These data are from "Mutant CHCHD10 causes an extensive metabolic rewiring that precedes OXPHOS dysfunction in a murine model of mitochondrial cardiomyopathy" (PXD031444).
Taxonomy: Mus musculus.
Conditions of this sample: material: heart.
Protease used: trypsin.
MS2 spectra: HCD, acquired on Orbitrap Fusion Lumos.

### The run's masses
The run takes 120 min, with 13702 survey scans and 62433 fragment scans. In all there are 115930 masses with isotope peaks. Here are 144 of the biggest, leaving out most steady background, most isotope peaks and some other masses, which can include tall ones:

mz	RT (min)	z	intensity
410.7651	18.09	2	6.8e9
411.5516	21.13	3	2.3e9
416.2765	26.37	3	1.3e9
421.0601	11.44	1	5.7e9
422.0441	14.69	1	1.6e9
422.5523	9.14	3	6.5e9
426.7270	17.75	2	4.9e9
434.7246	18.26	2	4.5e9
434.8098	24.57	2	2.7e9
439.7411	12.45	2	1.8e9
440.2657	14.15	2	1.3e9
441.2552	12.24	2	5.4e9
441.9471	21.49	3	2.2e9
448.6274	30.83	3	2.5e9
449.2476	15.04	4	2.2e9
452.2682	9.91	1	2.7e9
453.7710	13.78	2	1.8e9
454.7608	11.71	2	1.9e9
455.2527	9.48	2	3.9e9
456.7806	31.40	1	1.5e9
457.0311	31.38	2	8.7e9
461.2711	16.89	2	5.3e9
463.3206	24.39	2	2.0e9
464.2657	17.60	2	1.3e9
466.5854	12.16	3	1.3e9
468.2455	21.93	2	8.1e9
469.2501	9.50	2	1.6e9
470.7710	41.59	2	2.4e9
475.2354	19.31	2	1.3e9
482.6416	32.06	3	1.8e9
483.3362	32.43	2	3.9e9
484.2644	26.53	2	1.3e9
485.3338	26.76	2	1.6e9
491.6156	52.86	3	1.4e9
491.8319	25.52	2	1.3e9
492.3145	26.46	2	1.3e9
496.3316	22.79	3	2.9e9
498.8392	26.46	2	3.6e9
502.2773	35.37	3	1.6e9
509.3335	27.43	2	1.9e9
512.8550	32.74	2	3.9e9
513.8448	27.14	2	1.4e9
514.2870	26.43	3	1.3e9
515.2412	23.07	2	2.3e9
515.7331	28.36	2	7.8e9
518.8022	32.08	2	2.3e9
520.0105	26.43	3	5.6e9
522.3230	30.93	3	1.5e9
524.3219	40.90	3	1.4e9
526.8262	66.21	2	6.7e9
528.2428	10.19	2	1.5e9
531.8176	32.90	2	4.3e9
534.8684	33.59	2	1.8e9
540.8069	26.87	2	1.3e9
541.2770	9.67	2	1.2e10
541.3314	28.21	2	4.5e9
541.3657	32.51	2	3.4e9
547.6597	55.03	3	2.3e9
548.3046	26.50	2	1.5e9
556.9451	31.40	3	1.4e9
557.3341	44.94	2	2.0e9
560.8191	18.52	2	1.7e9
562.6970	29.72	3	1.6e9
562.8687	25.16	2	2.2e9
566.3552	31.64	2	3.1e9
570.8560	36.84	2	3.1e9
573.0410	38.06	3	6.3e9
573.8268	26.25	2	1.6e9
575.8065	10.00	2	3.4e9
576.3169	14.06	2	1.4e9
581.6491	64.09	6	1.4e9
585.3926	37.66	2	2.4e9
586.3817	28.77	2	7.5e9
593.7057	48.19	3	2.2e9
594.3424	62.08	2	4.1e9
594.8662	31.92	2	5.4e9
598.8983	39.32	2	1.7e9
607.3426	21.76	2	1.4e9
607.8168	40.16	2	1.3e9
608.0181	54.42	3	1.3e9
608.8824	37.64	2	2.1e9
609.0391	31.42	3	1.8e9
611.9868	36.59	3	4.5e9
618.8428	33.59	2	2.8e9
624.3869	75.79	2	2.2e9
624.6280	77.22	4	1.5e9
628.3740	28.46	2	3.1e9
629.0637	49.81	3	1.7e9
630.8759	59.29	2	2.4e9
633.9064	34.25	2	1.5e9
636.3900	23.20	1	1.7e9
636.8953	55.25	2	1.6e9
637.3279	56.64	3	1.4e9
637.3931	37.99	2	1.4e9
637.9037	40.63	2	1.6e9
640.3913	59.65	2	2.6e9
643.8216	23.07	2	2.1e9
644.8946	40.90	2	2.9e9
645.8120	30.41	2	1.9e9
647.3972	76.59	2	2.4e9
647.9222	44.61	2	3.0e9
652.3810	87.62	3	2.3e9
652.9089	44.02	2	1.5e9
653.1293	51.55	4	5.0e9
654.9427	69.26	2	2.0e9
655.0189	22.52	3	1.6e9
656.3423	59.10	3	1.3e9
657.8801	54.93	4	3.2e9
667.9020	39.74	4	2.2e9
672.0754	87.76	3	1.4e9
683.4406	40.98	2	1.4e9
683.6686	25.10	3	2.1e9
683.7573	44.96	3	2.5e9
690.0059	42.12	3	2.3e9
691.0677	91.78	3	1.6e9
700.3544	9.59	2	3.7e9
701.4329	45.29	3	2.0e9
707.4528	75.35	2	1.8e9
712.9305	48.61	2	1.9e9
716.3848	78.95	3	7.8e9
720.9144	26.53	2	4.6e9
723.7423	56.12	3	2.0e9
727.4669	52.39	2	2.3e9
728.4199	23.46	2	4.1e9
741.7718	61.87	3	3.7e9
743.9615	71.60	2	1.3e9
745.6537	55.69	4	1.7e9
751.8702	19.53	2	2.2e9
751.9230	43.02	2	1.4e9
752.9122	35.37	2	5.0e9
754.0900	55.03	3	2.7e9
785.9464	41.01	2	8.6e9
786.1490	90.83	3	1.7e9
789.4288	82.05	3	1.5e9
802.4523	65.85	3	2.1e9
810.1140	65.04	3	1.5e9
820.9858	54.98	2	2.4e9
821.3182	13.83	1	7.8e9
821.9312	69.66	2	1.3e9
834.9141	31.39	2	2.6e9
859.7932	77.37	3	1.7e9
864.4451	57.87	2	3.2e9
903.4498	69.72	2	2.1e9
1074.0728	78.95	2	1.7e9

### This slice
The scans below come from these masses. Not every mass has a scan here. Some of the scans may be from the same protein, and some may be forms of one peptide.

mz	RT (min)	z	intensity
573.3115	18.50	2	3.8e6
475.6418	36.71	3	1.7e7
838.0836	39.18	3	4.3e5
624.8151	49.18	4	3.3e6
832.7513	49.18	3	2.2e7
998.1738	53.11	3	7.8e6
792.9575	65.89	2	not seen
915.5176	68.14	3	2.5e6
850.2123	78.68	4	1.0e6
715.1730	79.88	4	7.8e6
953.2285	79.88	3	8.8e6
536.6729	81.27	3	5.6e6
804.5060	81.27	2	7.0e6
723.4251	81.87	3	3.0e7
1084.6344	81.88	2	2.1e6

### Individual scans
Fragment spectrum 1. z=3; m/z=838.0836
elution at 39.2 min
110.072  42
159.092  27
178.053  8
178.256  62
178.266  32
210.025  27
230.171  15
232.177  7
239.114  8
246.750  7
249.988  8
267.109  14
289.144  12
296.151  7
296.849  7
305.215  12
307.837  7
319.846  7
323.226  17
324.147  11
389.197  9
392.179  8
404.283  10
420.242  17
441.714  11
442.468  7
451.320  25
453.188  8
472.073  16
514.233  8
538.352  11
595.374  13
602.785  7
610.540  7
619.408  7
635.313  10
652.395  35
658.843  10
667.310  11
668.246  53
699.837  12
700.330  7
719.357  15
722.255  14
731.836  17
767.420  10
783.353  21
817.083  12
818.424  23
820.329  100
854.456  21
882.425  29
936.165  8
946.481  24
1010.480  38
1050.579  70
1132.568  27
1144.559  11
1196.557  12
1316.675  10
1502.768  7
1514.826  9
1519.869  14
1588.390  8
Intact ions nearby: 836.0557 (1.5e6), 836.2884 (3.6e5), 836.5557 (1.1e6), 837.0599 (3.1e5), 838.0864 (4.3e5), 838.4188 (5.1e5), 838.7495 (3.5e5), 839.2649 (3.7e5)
Best match: [+304.2071]-DSM[+15.9949]EVQWHEPVSDGGSK[+304.2071] (0.99)
Protein: Titin (Ttn, A2ASS6)
Marked peaks:
- 1050.579: y8
- 110.072: immonium H
- 1010.480: b6
- 652.395: y4
- 882.425: b5
- 1132.568: b7-CH4SO
- 159.092: immonium W
- 451.320: y1
- 946.481: b6-CH4SO
- 818.424: b5-CH4SO
- 854.456: y6
- 783.353: b4
- 420.242: b1
- 731.836: b9++
- 719.357: b4-CH4SO
- 595.374: y3
- 1196.557: b7
- 305.215: cleaved tag
- 667.310: b8++
- 538.352: y2
- 767.420: y5
- 1316.675: y10
- 658.843: y10++
- 453.188: int WHE
- 1502.768: y11

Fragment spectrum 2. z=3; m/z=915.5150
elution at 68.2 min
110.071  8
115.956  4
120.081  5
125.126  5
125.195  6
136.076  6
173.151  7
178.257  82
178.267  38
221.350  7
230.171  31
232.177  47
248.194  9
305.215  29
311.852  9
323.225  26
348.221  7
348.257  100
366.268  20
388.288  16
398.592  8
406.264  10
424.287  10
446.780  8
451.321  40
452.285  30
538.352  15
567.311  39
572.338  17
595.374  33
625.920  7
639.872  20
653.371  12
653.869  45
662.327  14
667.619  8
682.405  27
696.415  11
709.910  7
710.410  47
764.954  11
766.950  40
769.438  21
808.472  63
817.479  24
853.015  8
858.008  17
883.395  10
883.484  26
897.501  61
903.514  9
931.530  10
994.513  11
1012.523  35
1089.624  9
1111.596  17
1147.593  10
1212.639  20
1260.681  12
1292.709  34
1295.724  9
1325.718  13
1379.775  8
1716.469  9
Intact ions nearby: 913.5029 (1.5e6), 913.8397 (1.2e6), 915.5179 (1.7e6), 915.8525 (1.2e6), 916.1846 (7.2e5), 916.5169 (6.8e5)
Best match: [+304.2071]-FDSGK[+304.2071]YILTVENSSGSK[+304.2071] (0.99)
Protein: Titin (Ttn, A2ASS6)
Marked peaks:
- 808.472: b9-H2O++
- 710.410: b7++
- 653.869: b6++
- 451.321: y1
- 766.950: b8++
- 567.311: b2
- 1012.523: y7
- 595.374: y3
- 452.285: b1
- 305.215: cleaved tag
- 682.405: y4
- 883.484: y6
- 817.479: b9++
- 769.438: y5
- 1212.639: y9
- 858.008: b10-H2O++
- 1111.596: y8
- 572.338: b5++
- 538.352: y2
- 1325.718: y10
- 994.513: y7-H2O
- 424.287: a1
- 931.530: b11++
- 1089.624: y15++
- 136.076: immonium Y
- 120.081: immonium F

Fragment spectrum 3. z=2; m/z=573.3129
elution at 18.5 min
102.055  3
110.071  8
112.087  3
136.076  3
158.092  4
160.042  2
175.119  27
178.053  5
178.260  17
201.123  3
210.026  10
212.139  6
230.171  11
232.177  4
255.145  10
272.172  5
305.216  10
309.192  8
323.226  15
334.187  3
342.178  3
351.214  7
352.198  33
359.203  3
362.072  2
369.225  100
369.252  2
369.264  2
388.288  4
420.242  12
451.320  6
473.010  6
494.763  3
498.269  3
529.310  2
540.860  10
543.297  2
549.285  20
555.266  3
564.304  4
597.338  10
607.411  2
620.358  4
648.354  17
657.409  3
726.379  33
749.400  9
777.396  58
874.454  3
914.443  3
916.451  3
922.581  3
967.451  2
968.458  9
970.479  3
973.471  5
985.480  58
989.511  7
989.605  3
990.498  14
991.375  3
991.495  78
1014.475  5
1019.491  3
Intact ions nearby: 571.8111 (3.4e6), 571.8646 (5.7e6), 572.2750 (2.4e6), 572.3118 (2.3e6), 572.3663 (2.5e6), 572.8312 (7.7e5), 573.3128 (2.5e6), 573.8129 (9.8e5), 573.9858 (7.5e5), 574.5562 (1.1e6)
Best match: [+304.2071]-DEVEPPR (0.99)
Protein: Titin (Ttn, A2ASS6)
Marked peaks:
- 369.225: y3
- 777.396: b4
- 726.379: y6
- 352.198: y3-NH3
- 175.119: y1
- 549.285: b2
- 648.354: b3
- 420.242: b1
- 305.216: cleaved tag
- 255.145: y2-NH3
- 597.338: y5
- 749.400: a4
- 351.214: y3-H2O
- 272.172: y2
- 620.358: a3
- 564.304: parent-H2O++
- 158.092: y1-NH3
- 112.087: immonium R-NH3
- 102.055: immonium E
- 874.454: b5
- 498.269: y4

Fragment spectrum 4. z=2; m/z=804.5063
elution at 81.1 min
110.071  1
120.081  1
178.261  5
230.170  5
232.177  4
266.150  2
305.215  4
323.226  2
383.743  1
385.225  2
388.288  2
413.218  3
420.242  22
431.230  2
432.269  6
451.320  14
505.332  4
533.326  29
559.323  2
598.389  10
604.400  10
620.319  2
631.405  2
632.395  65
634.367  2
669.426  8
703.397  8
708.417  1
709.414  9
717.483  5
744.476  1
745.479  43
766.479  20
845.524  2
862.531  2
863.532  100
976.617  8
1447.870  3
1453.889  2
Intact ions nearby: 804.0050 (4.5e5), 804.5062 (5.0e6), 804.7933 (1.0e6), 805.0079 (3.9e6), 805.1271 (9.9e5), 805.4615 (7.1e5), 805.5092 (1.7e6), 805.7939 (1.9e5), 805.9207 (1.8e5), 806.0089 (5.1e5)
Best match: [+304.2071]-DLVIPPAFK[+304.2071] (0.99)
Protein: Titin (Ttn, A2ASS6)
Marked peaks:
- 863.532: y5
- 632.395: b3
- 745.479: b4
- 533.326: b2
- 420.242: b1
- 766.479: y4
- 451.320: y1
- 598.389: y2
- 604.400: a3
- 669.426: y3
- 976.617: y6
- 432.269: y5++
- 717.483: a4
- 305.215: cleaved tag
- 505.332: a2
- 413.218: int PPAF
- 266.150: int PPA
- 383.743: y4++
- 120.081: immonium F

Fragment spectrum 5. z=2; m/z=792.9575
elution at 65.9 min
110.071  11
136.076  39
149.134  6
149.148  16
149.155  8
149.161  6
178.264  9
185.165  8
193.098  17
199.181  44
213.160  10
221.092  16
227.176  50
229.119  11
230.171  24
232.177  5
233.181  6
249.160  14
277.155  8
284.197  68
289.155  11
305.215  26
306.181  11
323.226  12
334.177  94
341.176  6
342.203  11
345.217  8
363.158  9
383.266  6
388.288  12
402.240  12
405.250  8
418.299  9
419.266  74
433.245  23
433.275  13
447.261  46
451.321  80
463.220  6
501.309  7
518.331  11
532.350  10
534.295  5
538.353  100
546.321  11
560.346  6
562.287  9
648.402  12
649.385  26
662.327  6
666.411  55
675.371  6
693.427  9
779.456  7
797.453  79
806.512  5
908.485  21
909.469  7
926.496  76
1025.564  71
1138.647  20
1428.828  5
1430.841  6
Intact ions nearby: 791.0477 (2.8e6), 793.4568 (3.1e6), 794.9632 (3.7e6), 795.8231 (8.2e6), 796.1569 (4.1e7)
Best match: ILGYIVEMQSK[+304.2071] (0.99)
Protein: Titin (Ttn, A2ASS6)
Marked peaks:
- 538.353: y2
- 334.177: int LGY
- 451.321: y1
- 797.453: y4
- 926.496: y5
- 419.266: a4
- 1025.564: y6
- 284.197: b3
- 666.411: y3
- 227.176: b2
- 447.261: b4
- 199.181: a2
- 136.076: immonium Y
- 305.215: cleaved tag
- 649.385: y3-NH3
- 433.245: int GYIV
- 908.485: y5-H2O
- 1138.647: y7
- 193.098: int GY-CO
- 221.092: int GY
- 249.160: int YI-CO
- 648.402: y3-H2O
- 342.203: int IVE
- 229.119: int VE
- 532.350: a5
- 213.160: int IV
- 185.165: int IV-CO
- 277.155: int YI
- 909.469: y5-NH3
- 560.346: b5

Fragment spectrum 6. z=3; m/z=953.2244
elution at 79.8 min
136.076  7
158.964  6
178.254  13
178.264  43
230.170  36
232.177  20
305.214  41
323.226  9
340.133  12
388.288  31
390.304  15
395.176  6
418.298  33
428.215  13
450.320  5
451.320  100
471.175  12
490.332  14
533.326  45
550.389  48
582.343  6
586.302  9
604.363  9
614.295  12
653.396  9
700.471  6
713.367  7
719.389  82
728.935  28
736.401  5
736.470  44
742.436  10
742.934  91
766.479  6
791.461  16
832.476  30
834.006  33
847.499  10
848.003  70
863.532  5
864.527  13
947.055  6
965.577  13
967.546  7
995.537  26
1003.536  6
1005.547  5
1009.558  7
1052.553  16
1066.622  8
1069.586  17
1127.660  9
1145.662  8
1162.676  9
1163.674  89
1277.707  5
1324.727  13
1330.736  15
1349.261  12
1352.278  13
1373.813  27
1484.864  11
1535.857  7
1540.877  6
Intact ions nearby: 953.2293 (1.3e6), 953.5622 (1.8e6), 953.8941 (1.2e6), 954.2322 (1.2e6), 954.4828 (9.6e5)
Best match: [+304.2071]-IDADIYGK[+304.2071]PIPTTQWVK[+304.2071] (0.99)
Protein: Titin (Ttn, A2ASS6)
Marked peaks:
- 451.320: y1
- 742.934: b8++
- 1163.674: y7
- 719.389: b4
- 848.003: b10++
- 550.389: y2
- 533.326: b2
- 736.470: y3
- 305.214: cleaved tag
- 418.298: b1
- 832.476: b5
- 1373.813: y9
- 995.537: b6
- 791.461: b9++
- 1052.553: b7
- 390.304: a1
- 490.332: int GK[+304.2071]
- 965.577: y5
- 864.527: y4
- 428.215: int PTTQ
- 614.295: int PTTQW
- 1484.864: b8
- 847.499: y4-NH3
- 604.363: b3
- 1127.660: y14++
- 653.396: int YGK[+304.2071]
- 1066.622: y6
- 1145.662: y7-H2O
- 713.367: int PTTQWV
- 967.546: a6
- 136.076: immonium Y
- 700.471: int GK[+304.2071]PI
- 582.343: y7++
- 947.055: b12++
- 766.479: int IYGK[+304.2071]

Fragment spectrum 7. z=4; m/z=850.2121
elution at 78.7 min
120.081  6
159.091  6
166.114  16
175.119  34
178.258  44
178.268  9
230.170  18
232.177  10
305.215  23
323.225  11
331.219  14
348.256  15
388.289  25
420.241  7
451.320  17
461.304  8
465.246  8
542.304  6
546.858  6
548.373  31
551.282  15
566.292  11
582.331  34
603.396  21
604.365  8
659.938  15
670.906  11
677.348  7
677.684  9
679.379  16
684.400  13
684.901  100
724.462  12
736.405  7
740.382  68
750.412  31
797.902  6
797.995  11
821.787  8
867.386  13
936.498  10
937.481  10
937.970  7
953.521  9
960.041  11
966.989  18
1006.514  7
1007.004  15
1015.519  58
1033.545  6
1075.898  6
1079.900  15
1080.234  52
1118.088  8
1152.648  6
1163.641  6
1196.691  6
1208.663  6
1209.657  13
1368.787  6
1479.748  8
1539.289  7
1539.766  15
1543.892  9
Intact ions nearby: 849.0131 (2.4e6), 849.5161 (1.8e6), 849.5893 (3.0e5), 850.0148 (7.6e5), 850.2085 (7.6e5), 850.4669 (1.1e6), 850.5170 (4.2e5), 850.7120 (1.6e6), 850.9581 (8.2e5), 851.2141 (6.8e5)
Best match: [+304.2071]-C[+57.0215]TLAWK[+304.2071]PPLQDGGSDITNYIVERR (0.99)
Protein: Titin (Ttn, A2ASS6)
Marked peaks:
- 684.901: b6++
- 740.382: y13++
- 1015.519: y18++
- 175.119: y1
- 582.331: y9++
- 750.412: b4
- 305.215: cleaved tag
- 966.989: y17++
- 166.114: y2++
- 679.379: b3
- 1007.004: y18-NH3++
- 551.282: int PPLQD
- 331.219: y2
- 960.041: b11++
- 566.292: b2
- 936.498: b5
- 677.684: y18+++ iso1
- 1479.748: y13
- 465.246: b1
- 1118.088: b15++
- 1006.514: y18-H2O++
- 677.348: y18+++
- 797.902: y14++
- 159.091: immonium W
- 1163.641: y9
- 1368.787: b6
- 542.304: y4-NH3
- 1033.545: y8-NH3

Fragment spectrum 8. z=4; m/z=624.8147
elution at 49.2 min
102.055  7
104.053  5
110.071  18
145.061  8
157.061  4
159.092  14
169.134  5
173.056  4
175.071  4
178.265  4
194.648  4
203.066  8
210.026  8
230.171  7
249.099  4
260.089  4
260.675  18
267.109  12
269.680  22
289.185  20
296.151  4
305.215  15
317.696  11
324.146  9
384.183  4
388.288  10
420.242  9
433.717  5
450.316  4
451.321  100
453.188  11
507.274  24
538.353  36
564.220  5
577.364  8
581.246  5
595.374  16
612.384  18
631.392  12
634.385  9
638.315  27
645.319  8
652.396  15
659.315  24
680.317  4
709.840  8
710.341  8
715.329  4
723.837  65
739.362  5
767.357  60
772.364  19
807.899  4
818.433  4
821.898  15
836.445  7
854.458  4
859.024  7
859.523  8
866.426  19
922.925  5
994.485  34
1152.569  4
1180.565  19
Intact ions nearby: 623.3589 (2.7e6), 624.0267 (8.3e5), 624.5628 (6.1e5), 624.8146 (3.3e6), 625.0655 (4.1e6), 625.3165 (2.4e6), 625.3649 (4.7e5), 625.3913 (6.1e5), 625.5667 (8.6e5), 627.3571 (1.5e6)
Against scan 1, this peptide measures about 16.00 Da lighter. Recurring here: scan 1's b1, y1, y2, y3, y4 and y6. Shifted by that mass, divided by the ion's charge: scan 1's b4 to 767.357, b5 to 866.426, b6 to 994.485, b7 to 1180.565, b8++ to 659.315.
Best match: [+304.2071]-DSMEVQWHEPVSDGGSK[+304.2071] (0.99)
Protein: Titin (Ttn, A2ASS6)
Marked peaks:
- 451.321: y1
- 723.837: b9++
- 767.357: b4
- 538.353: y2
- 994.485: b6
- 638.315: b3
- 507.274: b2
- 659.315: b8++
- 269.680: y2++
- 289.185: y3-H2O++
- 866.426: b5
- 772.364: b10++
- 1180.565: b7
- 260.675: y2-H2O++
- 110.071: immonium H
- 595.374: y3
- 821.898: b11++
- 652.396: y4
- 305.215: cleaved tag
- 159.092: immonium W
- 267.109: int HE
- 453.188: int WHE
- 317.696: y4-H2O++
- 420.242: b1
- 324.146: int WH
- 634.385: y4-H2O
- 145.061: int GS
- 203.066: int SD
- 577.364: y3-H2O
- 102.055: immonium E
- 836.445: y6-H2O
- 104.053: immonium M
- 922.925: b13++
- 581.246: int QWHE
- 739.362: a4
- 173.056: int DG
- 1152.569: a7
- 249.099: int HE-H2O
- 260.089: int SDG
- 854.458: y6
- 175.071: int SD-CO
- 715.329: b9-NH3++
- 296.151: int WH-CO

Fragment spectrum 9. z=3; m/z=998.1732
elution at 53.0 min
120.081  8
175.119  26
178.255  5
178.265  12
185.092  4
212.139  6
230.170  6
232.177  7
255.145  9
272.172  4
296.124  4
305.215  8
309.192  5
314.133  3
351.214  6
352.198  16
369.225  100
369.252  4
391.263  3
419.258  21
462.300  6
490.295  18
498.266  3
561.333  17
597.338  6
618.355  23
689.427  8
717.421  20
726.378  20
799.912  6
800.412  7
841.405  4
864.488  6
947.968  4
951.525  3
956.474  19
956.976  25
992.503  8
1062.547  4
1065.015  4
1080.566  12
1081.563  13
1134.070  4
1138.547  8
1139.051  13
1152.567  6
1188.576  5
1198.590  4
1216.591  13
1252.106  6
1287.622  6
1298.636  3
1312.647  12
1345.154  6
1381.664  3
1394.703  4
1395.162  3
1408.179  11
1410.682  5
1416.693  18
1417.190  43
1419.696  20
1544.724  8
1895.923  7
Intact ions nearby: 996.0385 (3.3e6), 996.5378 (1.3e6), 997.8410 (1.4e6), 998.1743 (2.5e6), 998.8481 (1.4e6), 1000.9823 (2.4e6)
Best match: no peptide assigned

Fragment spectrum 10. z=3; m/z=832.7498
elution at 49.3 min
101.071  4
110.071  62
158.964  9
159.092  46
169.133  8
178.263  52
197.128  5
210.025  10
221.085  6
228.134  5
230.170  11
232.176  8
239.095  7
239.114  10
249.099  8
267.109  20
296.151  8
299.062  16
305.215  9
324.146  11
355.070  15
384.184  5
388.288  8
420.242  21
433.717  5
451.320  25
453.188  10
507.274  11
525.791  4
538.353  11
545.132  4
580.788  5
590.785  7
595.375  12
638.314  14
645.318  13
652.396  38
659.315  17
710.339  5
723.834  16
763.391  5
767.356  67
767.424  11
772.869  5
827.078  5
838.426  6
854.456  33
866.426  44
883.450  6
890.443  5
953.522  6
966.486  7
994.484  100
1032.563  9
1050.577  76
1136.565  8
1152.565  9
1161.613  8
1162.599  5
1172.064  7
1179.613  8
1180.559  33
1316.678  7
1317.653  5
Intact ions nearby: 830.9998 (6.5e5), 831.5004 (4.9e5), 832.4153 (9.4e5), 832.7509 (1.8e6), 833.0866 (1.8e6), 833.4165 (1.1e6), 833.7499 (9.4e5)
The same neutral mass as scan 8, at another charge and at about the same time. Shared peaks include scan 8's b7, b8++, b9++, y1, y2, y3, y4 and y6.
Best match: [+304.2071]-DSMEVQWHEPVSDGGSK[+304.2071] (0.99)
Protein: Titin (Ttn, A2ASS6)
Marked peaks:
- 994.484: b6
- 1050.577: y8
- 767.356: b4
- 110.071: immonium H
- 159.092: immonium W
- 866.426: b5
- 652.396: y4
- 1180.559: b7
- 854.456: y6
- 451.320: y1
- 420.242: b1
- 267.109: int HE
- 659.315: b8++
- 723.834: b9++
- 638.314: b3
- 595.375: y3
- 324.146: int WH
- 538.353: y2
- 507.274: b2
- 767.424: y5
- 453.188: int WHE
- 239.114: int HE-CO
- 1032.563: y8-H2O
- 1152.565: a7
- 305.215: cleaved tag
- 249.099: int HE-H2O
- 169.133: int PV-CO
- 1179.613: y9
- 1161.613: y9-H2O
- 296.151: int WH-CO
- 966.486: a6
- 1316.678: y10
- 838.426: a5
- 953.522: y7
- 1162.599: y9-NH3
- 827.078: parent-NH3+++
- 197.128: int PV
- 228.134: int VQ
- 525.791: y8++
- 101.071: immonium Q

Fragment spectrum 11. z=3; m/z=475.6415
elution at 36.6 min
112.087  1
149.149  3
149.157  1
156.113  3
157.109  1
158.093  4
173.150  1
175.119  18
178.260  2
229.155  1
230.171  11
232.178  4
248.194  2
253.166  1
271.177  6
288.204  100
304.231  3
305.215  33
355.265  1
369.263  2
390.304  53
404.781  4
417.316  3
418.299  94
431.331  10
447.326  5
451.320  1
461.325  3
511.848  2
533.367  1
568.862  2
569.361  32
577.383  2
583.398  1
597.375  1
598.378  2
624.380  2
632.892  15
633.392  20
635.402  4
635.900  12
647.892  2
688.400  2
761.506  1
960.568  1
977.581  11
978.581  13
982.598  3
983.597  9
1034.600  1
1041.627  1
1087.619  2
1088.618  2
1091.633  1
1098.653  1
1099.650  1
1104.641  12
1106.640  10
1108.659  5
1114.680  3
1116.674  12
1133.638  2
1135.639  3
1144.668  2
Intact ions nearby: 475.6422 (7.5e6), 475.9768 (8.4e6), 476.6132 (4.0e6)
Best match: [+304.2071]-K[+304.2071]ALTDLR (0.98)
Protein: Titin (Ttn, A2ASS6)
Marked peaks:
- 288.204: y2
- 305.215: cleaved tag
- 569.361: b5++
- 175.119: y1
- 271.177: y2-NH3
- 158.093: y1-NH3
- 404.781: b2++
- 461.325: b3++
- 369.263: b1++
- 688.400: y6
- 511.848: b4++
- 112.087: immonium R-NH3
- 157.109: y1-H2O

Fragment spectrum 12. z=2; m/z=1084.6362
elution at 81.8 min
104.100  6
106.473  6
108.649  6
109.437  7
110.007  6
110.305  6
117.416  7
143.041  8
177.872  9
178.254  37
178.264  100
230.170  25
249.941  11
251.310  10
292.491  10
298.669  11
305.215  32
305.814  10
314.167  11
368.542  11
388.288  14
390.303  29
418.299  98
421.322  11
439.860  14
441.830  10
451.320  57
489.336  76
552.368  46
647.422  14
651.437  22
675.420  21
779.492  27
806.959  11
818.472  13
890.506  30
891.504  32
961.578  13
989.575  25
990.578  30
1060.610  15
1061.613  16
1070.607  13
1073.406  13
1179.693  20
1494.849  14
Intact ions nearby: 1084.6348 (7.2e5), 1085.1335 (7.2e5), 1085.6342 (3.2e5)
Best match: [+304.2071]-LAWTNVATEVQVTK[+304.2071] (0.99)
Protein: Titin (Ttn, A2ASS6)
Marked peaks:
- 418.299: b1
- 489.336: b2
- 451.320: y1
- 552.368: y2
- 305.215: cleaved tag
- 891.504: b5 iso1
- 890.506: b5
- 990.578: y6-NH3
- 390.303: a1
- 779.492: y4
- 989.575: b6
- 651.437: y3
- 675.420: b3
- 1179.693: y8
- 1061.613: b7 iso1
- 1060.610: b7
- 647.422: a3
- 961.578: a6

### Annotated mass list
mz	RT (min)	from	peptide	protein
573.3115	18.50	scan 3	[+304.2071]-DEVEPPR	Ttn
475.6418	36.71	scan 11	[+304.2071]-K[+304.2071]ALTDLR	Ttn
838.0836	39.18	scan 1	[+304.2071]-DSM[+15.9949]EVQWHEPVSDGGSK[+304.2071]	Ttn
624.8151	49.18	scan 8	[+304.2071]-DSMEVQWHEPVSDGGSK[+304.2071]	Ttn
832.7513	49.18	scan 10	[+304.2071]-DSMEVQWHEPVSDGGSK[+304.2071]	Ttn
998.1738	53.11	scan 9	unassigned	-
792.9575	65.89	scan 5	ILGYIVEMQSK[+304.2071]	Ttn
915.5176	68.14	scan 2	[+304.2071]-FDSGK[+304.2071]YILTVENSSGSK[+304.2071]	Ttn
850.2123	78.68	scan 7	[+304.2071]-C[+57.0215]TLAWK[+304.2071]PPLQDGGSDITNYIVERR	Ttn
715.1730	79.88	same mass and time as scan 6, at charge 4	[+304.2071]-IDADIYGK[+304.2071]PIPTTQWVK[+304.2071]	Ttn
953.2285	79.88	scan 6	[+304.2071]-IDADIYGK[+304.2071]PIPTTQWVK[+304.2071]	Ttn
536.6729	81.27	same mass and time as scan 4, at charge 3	[+304.2071]-DLVIPPAFK[+304.2071]	Ttn
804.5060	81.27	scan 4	[+304.2071]-DLVIPPAFK[+304.2071]	Ttn
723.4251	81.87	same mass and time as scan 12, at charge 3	[+304.2071]-LAWTNVATEVQVTK[+304.2071]	Ttn
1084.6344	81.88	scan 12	[+304.2071]-LAWTNVATEVQVTK[+304.2071]	Ttn

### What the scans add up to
- Scans 1, 2, 3, 4, 5, 6, 7, 8, 10, 11 and 12: 9 peptides of Titin (Ttn, A2ASS6). These scans cover residues 23389-23402, 23496-23502, 23713-23729, 23869-23879, 23932-23940, 24144-24160, 24325-24331, 24352-24368 and 24443-24466 of its 35213 residues.